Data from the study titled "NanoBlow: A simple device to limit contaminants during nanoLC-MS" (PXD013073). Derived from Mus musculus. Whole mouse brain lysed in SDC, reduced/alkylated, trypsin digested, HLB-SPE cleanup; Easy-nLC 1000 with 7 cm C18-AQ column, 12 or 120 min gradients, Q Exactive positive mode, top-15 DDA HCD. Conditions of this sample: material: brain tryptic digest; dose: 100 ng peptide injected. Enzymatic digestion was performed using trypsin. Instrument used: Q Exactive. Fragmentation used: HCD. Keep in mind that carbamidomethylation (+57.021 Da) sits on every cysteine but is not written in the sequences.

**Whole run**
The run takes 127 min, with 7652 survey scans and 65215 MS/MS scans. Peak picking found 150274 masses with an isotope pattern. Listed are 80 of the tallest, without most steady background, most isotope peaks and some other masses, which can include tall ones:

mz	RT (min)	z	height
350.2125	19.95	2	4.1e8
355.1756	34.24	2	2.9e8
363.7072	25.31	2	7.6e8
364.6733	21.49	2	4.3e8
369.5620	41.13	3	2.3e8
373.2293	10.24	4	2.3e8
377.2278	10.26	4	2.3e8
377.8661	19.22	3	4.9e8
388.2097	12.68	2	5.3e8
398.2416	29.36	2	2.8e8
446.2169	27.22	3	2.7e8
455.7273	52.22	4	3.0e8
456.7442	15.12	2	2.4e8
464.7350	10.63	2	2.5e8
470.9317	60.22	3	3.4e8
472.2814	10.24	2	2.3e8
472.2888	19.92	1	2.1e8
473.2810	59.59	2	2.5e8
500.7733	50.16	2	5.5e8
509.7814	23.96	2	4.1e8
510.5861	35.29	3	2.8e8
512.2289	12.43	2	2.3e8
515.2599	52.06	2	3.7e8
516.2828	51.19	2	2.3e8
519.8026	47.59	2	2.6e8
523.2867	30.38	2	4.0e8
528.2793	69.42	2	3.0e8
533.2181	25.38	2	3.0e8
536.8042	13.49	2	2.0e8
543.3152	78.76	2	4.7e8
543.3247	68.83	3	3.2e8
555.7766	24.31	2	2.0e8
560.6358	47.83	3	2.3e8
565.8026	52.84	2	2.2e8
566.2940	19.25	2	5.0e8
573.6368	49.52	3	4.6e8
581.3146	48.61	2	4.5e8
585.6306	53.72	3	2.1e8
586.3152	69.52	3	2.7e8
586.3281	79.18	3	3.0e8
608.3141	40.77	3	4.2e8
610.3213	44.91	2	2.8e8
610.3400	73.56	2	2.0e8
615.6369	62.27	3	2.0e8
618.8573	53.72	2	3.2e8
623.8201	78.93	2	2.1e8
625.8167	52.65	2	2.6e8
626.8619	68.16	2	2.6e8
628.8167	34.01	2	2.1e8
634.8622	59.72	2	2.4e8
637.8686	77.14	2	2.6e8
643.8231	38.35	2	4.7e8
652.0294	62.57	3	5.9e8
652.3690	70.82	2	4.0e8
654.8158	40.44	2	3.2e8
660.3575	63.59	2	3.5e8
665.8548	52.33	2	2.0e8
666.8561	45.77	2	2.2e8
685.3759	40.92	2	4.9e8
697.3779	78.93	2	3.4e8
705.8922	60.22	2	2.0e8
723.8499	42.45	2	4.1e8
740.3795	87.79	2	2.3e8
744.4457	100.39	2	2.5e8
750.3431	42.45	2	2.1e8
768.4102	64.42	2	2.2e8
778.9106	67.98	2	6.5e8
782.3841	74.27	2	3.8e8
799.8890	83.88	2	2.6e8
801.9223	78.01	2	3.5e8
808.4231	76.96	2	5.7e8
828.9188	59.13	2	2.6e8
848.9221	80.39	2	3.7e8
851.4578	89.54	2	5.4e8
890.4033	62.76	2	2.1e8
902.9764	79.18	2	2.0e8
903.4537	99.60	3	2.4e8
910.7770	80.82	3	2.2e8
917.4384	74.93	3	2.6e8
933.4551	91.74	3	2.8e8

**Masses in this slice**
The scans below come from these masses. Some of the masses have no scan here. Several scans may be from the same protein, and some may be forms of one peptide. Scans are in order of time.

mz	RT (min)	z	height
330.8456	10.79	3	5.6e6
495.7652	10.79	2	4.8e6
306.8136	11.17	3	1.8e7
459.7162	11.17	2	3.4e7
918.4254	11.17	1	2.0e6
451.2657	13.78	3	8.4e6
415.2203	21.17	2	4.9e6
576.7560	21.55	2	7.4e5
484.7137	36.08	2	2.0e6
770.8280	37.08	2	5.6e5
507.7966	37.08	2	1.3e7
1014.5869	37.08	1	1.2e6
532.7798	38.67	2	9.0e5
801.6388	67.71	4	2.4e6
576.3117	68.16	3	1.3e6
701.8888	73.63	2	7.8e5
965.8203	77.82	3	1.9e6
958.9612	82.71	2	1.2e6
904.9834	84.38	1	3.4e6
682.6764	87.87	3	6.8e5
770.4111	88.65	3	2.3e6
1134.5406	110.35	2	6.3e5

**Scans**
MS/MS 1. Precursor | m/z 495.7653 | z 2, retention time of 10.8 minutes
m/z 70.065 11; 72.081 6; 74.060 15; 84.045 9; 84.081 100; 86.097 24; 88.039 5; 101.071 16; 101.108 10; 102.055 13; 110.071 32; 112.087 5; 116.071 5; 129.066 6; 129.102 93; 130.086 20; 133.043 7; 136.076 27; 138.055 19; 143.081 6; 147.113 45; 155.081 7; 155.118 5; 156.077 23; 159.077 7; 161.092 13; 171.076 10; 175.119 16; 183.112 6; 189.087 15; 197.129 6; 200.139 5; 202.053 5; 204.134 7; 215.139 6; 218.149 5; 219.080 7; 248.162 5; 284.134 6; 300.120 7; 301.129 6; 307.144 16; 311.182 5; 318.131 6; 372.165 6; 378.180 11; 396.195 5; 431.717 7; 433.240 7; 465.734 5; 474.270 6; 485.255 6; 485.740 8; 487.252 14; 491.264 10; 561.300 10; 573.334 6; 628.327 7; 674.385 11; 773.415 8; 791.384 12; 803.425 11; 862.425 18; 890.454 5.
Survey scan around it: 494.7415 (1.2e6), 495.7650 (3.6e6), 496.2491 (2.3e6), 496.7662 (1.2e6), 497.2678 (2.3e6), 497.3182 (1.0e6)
Assignments: y1 at 147.113; y2 at 307.144; y3 at 378.180; y4 at 491.264; y5 at 628.327; y6 at 791.384; y6^2 at 396.195; y7 at 862.425; y7^2 at 431.717; b2 at 200.139; y1-H2O at 129.102; y1-NH3 at 130.086; b2-NH3 at 183.112; a1 at 101.108; prec-NH3^2 at 487.252; AYH internal at 372.165; imm(K-NH3) at 84.081; imm(L/I) at 86.097; imm(H) at 110.071; imm(C(cam)) at 133.043; imm(Y) at 136.076
Candidate peptides:
#1 KAYHLACK (99%)
Protein: Protein kinase C and casein kinase substrate in neurons protein 1 (Pacsin1, Q61644)

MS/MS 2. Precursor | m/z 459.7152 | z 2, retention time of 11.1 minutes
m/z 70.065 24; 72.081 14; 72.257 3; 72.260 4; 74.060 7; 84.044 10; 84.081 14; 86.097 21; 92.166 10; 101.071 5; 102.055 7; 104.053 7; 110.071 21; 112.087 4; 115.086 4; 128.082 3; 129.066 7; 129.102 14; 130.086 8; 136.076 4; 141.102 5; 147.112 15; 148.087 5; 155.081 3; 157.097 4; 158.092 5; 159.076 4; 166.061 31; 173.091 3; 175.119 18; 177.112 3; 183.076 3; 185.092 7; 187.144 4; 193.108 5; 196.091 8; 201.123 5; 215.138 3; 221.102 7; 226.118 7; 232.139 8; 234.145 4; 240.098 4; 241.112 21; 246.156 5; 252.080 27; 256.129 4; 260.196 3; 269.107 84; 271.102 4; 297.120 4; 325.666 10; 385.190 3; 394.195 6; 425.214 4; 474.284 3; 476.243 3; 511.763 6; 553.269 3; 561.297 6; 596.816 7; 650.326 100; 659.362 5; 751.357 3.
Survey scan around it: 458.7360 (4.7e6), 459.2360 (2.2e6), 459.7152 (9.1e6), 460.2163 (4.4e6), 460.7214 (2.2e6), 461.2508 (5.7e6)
Assignments: y1 at 175.119; y3 at 425.214; y4 at 553.269; y5 at 650.326; y5^2 at 325.666; y6^2 at 394.195; b2 at 269.107; y1-NH3 at 158.092; y6-H2O^2 at 385.190; a2 at 241.112; PQ internal at 226.118; imm(P) at 70.065; imm(Q-NH3) at 84.044; imm(Q) at 101.071; imm(M) at 104.053; imm(H) at 110.071; imm(R-NH3) at 112.087; imm(Y) at 136.076
Candidate peptides:
#1 MHPQYSR (98%)
Protein: Hexokinase-1 (Hk1, P17710)

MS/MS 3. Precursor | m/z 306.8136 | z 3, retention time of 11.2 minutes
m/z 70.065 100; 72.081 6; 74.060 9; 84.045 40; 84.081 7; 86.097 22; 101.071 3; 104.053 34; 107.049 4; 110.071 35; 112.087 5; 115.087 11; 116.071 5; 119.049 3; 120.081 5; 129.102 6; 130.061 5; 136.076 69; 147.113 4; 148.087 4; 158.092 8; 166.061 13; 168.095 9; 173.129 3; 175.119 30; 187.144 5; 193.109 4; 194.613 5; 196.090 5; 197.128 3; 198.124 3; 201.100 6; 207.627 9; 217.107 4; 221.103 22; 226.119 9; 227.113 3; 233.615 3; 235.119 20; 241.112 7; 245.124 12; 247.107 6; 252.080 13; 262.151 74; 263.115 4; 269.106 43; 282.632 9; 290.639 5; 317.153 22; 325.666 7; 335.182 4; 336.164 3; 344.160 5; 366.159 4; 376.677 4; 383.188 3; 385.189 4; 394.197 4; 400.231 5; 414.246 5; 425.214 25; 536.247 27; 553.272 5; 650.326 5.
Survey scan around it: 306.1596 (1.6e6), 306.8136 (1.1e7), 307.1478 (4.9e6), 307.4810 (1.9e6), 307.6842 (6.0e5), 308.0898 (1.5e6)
The same neutral mass as scan 2, at another charge and at about the same time. The peaks in common include scan 2's b2, y1, y3, y4, y5, y5^2 and y6^2.
Assignments: y1 at 175.119; y2 at 262.151; y3 at 425.214; y4 at 553.272; y5 at 650.326; y5^2 at 325.666; y6^2 at 394.197; b2 at 269.106; b3 at 366.159; y1-NH3 at 158.092; y2-NH3 at 245.124; y4-NH3 at 536.247; y5-NH3^2 at 317.153; y6-H2O^2 at 385.189; a2 at 241.112; PQ-CO internal at 198.124; PQ internal at 226.119; HP internal at 235.119; imm(P) at 70.065; imm(Q-NH3) at 84.045; imm(Q) at 101.071; imm(M) at 104.053; imm(H) at 110.071; imm(R-NH3) at 112.087; imm(Y) at 136.076
Candidate peptides:
#1 MHPQYSR (99%)
Protein: Hexokinase-1 (Hk1, P17710)

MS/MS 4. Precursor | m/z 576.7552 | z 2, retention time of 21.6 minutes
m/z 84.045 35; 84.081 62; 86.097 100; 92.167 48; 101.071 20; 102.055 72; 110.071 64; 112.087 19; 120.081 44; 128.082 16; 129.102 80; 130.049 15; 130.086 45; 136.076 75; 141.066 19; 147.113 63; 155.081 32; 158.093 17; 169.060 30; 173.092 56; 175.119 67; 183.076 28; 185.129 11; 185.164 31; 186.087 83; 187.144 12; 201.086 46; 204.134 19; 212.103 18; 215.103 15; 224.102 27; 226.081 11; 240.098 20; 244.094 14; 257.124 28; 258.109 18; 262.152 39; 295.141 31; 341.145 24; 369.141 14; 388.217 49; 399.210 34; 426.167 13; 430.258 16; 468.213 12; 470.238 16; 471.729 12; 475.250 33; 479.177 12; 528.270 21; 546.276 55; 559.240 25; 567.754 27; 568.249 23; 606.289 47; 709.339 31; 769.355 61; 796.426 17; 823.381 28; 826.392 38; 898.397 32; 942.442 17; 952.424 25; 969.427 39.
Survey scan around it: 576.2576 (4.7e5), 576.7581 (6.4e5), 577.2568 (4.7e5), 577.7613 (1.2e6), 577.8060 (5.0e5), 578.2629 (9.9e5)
Assignments: y1 at 175.119; y2 at 262.152; y3 at 399.210; y4 at 546.276; y5 at 709.339; y6 at 823.381; y7 at 952.424; b2 at 201.086; y1-NH3 at 158.093; y4-H2O at 528.270; b2-H2O at 183.076; a1 at 102.055; a2 at 173.092; prec-H2O^2 at 567.754; imm(E-H2O) at 84.045; imm(H) at 110.071; imm(R-NH3) at 112.087; imm(F) at 120.081; imm(Y) at 136.076
Candidate peptides:
#1 EAENYFHSR (99%)
Protein: Pyridoxine-5'-phosphate oxidase (Pnpo, Q91XF0)

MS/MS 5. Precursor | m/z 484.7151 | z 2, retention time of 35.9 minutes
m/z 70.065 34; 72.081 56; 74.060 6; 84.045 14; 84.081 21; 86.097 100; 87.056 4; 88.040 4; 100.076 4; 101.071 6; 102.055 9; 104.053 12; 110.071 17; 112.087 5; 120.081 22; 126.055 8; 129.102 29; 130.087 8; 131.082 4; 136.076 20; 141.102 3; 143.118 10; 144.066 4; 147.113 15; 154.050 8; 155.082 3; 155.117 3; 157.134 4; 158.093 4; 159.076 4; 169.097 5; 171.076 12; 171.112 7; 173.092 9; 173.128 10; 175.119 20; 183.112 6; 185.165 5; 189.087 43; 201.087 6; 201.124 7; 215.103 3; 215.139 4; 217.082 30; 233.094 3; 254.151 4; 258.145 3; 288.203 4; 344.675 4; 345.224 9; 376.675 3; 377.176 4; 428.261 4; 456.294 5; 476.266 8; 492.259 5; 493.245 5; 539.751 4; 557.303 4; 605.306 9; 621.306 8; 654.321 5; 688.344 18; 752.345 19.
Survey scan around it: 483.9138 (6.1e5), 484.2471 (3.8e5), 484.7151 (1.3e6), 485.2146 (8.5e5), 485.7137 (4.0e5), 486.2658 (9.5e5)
Assignments: y1 at 175.119; y2 at 288.203; y3 at 345.224; y4 at 476.266; y5 at 605.306; y6 at 752.345; y6^2 at 376.675; b2 at 217.082; y1-NH3 at 158.093; y6-CH4SO at 688.344; y6-CH4SO^2 at 344.675; a2 at 189.087; imm(E-H2O) at 84.045; imm(L/I) at 86.097; imm(E) at 102.055; imm(M) at 104.053; imm(R-NH3) at 112.087
Candidate peptides:
#1 SEM[+15.9949]EMGLR (70%)
#2 SEMEM[+15.9949]GLR (30%)
Protein: Hexokinase-1 (Hk1, P17710)

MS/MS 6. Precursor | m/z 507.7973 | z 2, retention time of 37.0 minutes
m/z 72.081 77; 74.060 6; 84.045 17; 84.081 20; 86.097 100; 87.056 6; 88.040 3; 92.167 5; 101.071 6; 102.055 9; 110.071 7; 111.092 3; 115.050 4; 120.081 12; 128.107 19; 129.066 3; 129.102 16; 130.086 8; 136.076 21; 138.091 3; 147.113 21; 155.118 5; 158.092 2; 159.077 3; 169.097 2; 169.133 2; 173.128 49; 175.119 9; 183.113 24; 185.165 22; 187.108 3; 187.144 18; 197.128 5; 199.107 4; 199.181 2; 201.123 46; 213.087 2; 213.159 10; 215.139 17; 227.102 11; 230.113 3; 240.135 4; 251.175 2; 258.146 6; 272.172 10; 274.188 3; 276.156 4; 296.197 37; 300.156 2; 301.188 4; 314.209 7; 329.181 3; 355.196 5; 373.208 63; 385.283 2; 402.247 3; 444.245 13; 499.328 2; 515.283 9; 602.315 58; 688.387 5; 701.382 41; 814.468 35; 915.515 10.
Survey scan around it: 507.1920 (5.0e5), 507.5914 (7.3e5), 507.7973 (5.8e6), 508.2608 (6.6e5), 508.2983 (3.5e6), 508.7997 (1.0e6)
Assignments: y1 at 147.113; y2 at 276.156; y3 at 373.208; y4 at 444.245; y5 at 515.283; y5^2 at 258.146; y6 at 602.315; y7 at 701.382; y8 at 814.468; y9 at 915.515; b2 at 201.123; b3 at 314.209; y1-H2O at 129.102; y1-NH3 at 130.086; y3-H2O at 355.196; b2-H2O at 183.113; b3-H2O at 296.197; a2 at 173.128; SA internal at 159.077; AP internal at 169.097; LV-CO internal at 185.165; VS internal at 187.108; TL-CO internal at 187.144; TL-H2O internal at 197.128; PE-CO internal at 199.107; LV internal at 213.159; TL internal at 215.139; PE internal at 227.102; SAA internal at 230.113; AAP internal at 240.135; VSAA internal at 329.181; imm(V) at 72.081; imm(T) at 74.060; imm(E-H2O) at 84.045; imm(K-NH3) at 84.081; imm(L/I) at 86.097; imm(E) at 102.055
Candidate peptides:
#1 VTLVSAAPEK (99%)
Protein: Acyl-coenzyme A thioesterase 13 (Acot13, Q9CQR4)

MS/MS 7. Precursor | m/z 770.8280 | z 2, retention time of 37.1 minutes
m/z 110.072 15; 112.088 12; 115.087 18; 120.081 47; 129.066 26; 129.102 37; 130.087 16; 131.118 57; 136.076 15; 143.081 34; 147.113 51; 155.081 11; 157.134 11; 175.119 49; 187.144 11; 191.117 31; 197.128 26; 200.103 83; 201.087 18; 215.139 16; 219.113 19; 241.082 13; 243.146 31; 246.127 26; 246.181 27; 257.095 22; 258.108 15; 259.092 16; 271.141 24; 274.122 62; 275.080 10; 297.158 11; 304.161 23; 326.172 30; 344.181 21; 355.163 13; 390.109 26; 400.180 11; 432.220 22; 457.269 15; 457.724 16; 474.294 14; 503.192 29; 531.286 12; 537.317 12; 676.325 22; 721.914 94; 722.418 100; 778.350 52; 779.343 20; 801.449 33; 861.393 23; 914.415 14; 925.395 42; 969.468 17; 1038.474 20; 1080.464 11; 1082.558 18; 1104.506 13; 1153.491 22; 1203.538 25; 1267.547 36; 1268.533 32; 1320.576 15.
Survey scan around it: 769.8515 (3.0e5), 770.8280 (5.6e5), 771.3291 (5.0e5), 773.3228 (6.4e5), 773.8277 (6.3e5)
Assignments: y1 at 175.119; y2 at 304.161; y3 at 432.220; y4 at 531.286; y6 at 778.350; y7 at 925.395; y8 at 1038.474; y9 at 1153.491; y10 at 1267.547; b2 at 274.122; b4 at 503.192; y7-CH4SO at 861.393; y10-CH4SO at 1203.538; a2 at 246.127; CND internal at 390.109; imm(R-NH3) at 112.088
Candidate peptides:
#1 LCNDLM[+15.9949]SCVQER (99%)
Protein: Protein kinase C and casein kinase substrate in neurons protein 1 (Pacsin1, Q61644)

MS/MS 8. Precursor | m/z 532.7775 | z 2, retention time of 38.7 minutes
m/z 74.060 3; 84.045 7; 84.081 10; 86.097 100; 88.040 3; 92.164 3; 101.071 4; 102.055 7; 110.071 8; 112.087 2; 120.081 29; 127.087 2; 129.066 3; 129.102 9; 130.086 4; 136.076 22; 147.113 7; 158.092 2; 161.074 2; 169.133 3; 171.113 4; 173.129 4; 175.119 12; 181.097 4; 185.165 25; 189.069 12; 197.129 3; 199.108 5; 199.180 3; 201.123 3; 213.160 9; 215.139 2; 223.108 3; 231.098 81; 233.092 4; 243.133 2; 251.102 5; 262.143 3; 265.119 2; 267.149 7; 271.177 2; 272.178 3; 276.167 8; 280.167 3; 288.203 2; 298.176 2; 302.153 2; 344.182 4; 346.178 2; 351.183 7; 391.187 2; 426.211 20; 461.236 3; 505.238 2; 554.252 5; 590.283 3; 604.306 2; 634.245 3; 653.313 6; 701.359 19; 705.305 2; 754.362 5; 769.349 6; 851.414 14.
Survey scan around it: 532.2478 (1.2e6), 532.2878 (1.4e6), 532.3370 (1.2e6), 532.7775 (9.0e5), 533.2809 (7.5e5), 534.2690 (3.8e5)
Assignments: y1 at 175.119; y2 at 276.167; y4 at 505.238; y5 at 604.306; y6 at 701.359; y6^2 at 351.183; b2 at 251.102; b4 at 461.236; y1-NH3 at 158.092; b2-H2O at 233.092; b3-H2O at 346.178; a2 at 223.108; SIP-H2O internal at 280.167; SIP internal at 298.176; imm(T) at 74.060; imm(L/I) at 86.097; imm(D) at 88.040; imm(R-NH3) at 112.087; imm(Y) at 136.076
Candidate peptides:
#1 YSIPVNDTR (99%)
Protein: Cyclin-G-associated kinase (Gak, Q99KY4)

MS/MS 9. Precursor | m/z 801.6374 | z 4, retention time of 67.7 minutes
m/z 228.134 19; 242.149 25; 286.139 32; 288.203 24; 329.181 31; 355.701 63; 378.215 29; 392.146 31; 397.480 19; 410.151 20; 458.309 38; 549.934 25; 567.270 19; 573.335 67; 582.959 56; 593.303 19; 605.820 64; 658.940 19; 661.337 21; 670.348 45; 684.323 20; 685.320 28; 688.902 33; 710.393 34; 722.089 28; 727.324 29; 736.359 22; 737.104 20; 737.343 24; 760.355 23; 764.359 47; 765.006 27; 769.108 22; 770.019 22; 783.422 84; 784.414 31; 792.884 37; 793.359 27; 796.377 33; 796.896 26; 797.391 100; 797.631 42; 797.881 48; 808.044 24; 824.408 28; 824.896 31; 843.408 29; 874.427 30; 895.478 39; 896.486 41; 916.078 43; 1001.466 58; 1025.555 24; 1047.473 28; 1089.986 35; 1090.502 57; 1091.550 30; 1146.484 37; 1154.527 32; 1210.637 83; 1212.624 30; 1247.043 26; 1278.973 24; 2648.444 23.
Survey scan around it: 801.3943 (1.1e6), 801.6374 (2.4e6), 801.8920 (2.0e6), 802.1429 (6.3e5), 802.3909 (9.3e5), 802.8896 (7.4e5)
Assignments: y4 at 458.309; y5 at 573.335; y6 at 710.393; y6^2 at 355.701; y8 at 895.478; y11 at 1210.637; y11^2 at 605.820; y12^2 at 670.348; y14^2 at 796.377; y15^2 at 824.896; y16^2 at 874.427; y20^2 at 1090.502; y20^3 at 727.324; y21^2 at 1154.527; y21^3 at 770.019; b7 at 783.422; b8 at 896.486; b25^3 at 916.078; y12-H2O^2 at 661.337; b15-H2O^2 at 797.881; prec-NH3^4 at 797.391; QL internal at 242.149; SQL internal at 329.181
Candidate peptides:
#1 LFGHSQLLQSDDDVGDHQ[+0.9840]PFANAHDVLAR (85%)
#2 another sequence or form (15%)
Protein: Transmembrane protein 9B (Tmem9b, Q9JJR8)

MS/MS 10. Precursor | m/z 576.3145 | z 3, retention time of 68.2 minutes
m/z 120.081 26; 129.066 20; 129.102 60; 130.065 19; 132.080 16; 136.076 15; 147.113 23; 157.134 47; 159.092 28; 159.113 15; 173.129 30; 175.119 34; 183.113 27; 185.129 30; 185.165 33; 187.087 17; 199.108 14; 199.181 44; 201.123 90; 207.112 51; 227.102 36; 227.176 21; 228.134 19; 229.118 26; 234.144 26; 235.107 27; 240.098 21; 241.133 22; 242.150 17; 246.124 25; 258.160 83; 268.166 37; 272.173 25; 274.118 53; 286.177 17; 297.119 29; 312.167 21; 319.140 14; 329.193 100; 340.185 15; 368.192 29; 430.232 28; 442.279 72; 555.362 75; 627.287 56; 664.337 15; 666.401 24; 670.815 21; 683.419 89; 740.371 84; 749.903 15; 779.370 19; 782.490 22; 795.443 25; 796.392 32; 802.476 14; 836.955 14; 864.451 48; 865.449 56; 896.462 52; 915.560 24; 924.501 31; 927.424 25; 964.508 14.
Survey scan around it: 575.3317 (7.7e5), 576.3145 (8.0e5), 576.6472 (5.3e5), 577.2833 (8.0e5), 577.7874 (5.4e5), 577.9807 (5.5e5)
Assignments: y1 at 175.119; y2 at 272.173; y3 at 329.193; y4 at 442.279; y5 at 555.362; y6 at 683.419; y7 at 782.490; y13^2 at 749.903; b2 at 229.118; y3-NH3 at 312.167; y6-NH3 at 666.401; b7-H2O at 796.392; b8-H2O at 927.424; a2 at 201.123; LGP internal at 268.166
Candidate peptides:
#1 EVLDKNDMVQLLGPR (99%)
Protein: Mitochondrial inner membrane m-AAA protease component AFG3L2 (Afg3l2, Q8JZQ2)

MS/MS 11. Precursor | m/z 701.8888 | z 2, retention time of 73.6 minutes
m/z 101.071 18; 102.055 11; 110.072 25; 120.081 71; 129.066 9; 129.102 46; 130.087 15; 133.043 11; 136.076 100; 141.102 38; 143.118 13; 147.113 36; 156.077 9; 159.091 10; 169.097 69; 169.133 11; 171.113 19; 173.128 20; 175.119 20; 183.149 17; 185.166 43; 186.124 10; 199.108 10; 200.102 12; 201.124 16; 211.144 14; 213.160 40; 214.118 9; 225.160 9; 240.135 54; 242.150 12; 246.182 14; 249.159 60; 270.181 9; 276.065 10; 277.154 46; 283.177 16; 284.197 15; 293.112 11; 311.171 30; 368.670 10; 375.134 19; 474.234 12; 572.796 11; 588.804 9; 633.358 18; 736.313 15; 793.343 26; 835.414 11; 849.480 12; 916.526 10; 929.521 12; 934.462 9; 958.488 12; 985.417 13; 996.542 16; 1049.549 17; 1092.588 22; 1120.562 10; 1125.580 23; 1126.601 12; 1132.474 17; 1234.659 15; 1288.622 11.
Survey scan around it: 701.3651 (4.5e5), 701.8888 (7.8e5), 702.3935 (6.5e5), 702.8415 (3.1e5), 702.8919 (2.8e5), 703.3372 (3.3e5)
Assignments: y1 at 175.119; y8 at 929.521; y11 at 1234.659; b2 at 169.097; b3 at 240.135; b5 at 474.234; a2 at 141.102; imm(F) at 120.081
Candidate peptides:
#1 APAFSFGSRPPLR (40%)
#2 PAAAYEEALQLVK (30%)
#3 another sequence or form (30%)
Protein: Ciliary microtubule associated protein 1B (Cimap1b, Q5M8M2), if the peptide is right

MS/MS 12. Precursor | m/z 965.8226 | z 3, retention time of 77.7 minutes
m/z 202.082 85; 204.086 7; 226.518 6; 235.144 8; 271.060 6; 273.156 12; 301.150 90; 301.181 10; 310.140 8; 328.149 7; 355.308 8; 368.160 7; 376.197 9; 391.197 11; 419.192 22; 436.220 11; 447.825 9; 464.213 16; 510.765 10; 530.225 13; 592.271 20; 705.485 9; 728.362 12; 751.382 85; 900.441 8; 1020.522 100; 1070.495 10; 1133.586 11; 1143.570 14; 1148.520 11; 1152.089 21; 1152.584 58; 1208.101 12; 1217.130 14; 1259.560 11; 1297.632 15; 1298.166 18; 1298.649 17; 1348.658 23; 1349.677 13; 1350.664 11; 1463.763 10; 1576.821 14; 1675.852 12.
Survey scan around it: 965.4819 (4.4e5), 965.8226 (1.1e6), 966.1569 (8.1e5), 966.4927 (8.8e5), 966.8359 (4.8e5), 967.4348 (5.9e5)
Assignments: none
Candidate peptides: no reliable match

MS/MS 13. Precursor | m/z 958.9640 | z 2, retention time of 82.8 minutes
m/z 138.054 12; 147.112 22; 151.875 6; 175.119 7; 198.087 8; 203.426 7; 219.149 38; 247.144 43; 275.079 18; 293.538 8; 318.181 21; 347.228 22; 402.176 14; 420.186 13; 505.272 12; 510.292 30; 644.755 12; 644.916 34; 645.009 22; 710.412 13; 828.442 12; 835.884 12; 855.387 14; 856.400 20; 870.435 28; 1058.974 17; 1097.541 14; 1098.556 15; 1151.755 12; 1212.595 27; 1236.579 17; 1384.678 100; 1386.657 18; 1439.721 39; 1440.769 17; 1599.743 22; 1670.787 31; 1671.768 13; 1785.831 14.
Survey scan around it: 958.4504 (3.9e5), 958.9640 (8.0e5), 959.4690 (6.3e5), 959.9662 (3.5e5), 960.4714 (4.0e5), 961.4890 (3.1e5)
Assignments: y1 at 147.112; y3 at 347.228; y4 at 510.292; y6 at 710.412; y7 at 870.435; y10 at 1212.595; y13 at 1439.721; y14 at 1599.743; y15 at 1670.787; b2 at 247.144; b3 at 318.181; a2 at 219.149; CGG internal at 275.079
Candidate peptides:
#1 FVACGGLDNICSIYSLK (99%)
Protein: Guanine nucleotide-binding protein G(I)/G(S)/G(T) subunit beta-2 (Gnb2, P62880)

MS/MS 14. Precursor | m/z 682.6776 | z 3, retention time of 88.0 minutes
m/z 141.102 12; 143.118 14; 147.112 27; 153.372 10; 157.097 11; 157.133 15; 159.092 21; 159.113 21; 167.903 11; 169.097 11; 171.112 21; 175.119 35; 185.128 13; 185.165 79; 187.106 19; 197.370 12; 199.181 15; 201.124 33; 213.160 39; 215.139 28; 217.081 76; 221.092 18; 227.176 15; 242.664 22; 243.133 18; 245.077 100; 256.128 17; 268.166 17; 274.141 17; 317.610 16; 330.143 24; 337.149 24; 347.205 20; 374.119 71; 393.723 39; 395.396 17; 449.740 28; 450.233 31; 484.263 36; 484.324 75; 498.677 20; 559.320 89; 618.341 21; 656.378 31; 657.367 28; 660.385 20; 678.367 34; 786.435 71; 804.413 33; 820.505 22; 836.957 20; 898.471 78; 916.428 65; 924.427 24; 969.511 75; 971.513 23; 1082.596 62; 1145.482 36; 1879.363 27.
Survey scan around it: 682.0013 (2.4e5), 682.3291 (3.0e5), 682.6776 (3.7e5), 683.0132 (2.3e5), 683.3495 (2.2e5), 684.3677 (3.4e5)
Assignments: y1 at 175.119; y3 at 347.205; y4 at 484.263; y8 at 898.471; y8^2 at 449.740; y9 at 969.511; y10 at 1082.596; y13^2 at 678.367; y16^2 at 836.957; b2 at 245.077; b3 at 374.119; a2 at 217.081; VSS-H2O internal at 256.128; VSS internal at 274.141
Candidate peptides:
#1 DEEFAVSSVLASDVIHATR (99%)
Protein: Serine/threonine-protein kinase MRCK beta (Cdc42bpb, Q7TT50)

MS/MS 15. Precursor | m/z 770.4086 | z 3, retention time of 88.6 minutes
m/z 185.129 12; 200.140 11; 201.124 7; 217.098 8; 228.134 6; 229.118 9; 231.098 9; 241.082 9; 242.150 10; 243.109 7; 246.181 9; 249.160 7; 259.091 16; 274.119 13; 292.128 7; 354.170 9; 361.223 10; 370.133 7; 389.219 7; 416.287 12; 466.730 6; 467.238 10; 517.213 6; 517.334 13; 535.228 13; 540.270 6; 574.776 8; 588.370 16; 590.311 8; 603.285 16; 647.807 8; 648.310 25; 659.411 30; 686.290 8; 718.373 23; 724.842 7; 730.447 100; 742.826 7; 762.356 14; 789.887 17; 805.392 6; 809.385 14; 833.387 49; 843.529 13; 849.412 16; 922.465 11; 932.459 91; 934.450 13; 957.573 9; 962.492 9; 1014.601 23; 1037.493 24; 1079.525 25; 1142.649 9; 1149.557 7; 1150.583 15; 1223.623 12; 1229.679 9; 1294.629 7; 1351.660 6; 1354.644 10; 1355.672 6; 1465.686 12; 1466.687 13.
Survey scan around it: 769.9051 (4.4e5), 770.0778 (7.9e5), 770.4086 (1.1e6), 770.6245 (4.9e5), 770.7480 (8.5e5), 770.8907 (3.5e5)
Assignments: none
Candidate peptides: unassigned

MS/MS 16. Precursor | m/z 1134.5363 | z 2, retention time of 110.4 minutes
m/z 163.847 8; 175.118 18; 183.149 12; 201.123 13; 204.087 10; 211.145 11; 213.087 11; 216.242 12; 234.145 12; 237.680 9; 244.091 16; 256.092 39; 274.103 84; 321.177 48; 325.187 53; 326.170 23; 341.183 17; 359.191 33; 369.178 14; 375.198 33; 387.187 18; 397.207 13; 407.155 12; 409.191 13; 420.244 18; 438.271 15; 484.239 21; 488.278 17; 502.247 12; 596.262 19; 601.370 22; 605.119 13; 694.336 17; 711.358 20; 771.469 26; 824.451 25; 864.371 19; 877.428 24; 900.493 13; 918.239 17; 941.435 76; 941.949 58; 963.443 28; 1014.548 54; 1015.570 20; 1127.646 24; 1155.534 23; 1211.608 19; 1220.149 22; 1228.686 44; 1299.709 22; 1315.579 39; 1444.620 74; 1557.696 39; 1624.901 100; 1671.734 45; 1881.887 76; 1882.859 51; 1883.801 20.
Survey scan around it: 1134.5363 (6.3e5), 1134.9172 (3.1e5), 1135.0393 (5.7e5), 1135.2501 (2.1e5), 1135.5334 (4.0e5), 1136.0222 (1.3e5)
Assignments: y2 at 234.145; y3 at 321.177; y4 at 420.244; y8 at 877.428; y10 at 1155.534; y11 at 1315.579; y12 at 1444.620; y13 at 1557.696; y14 at 1671.734; y16 at 1881.887; y16^2 at 941.435; b3 at 274.103; b4 at 387.187; b5 at 484.239; b7 at 711.358; b8 at 824.451; b3-H2O at 256.092; b4-H2O at 369.178; b7-NH3 at 694.336; a4 at 359.191; LP-CO internal at 183.149; LP internal at 211.145; PLN internal at 325.187; DLP internal at 326.170; LPLN internal at 438.271
Candidate peptides:
#1 ASDLPLNIECFMNDLDVSSK (99%)
Protein: Heat shock 70 kDa protein 4L (Hspa4l, P48722)

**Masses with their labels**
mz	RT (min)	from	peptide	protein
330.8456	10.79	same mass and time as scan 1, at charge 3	KAYHLACK	Pacsin1
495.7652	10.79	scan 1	KAYHLACK	Pacsin1
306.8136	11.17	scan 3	MHPQYSR	Hk1
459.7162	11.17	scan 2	MHPQYSR	Hk1
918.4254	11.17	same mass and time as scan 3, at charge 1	MHPQYSR	Hk1
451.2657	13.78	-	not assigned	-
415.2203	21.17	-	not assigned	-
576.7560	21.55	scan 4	EAENYFHSR	Pnpo
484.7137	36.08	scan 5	SEM[+15.9949]EMGLR (site uncertain)	Hk1
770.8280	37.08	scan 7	LCNDLM[+15.9949]SCVQER	Pacsin1
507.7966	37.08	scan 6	VTLVSAAPEK	Acot13
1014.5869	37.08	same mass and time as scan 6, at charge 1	VTLVSAAPEK	Acot13
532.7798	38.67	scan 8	YSIPVNDTR	Gak
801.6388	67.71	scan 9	LFGHSQLLQSDDDVGDHQ[+0.9840]PFANAHDVLAR	Tmem9b
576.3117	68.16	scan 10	EVLDKNDMVQLLGPR	Afg3l2
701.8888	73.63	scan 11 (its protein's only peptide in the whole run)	APAFSFGSRPPLR (only a guess)	Cimap1b, if the peptide is right (rests on one peptide)
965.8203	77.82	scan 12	not assigned	-
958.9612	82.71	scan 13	FVACGGLDNICSIYSLK	Gnb2
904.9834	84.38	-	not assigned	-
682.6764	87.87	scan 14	DEEFAVSSVLASDVIHATR	Cdc42bpb
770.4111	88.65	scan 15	not assigned	-
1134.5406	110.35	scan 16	ASDLPLNIECFMNDLDVSSK	Hspa4l

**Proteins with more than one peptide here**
- Scans 1 and 7: 2 peptides of Protein kinase C and casein kinase substrate in neurons protein 1 (Pacsin1, Q61644). These scans cover residues 35-46 and 155-162 of its 441 residues.
- Scans 2, 3 and 5: 2 peptides of Hexokinase-1 (Hk1, P17710). These scans cover residues 475-481 and 549-556 of its 974 residues.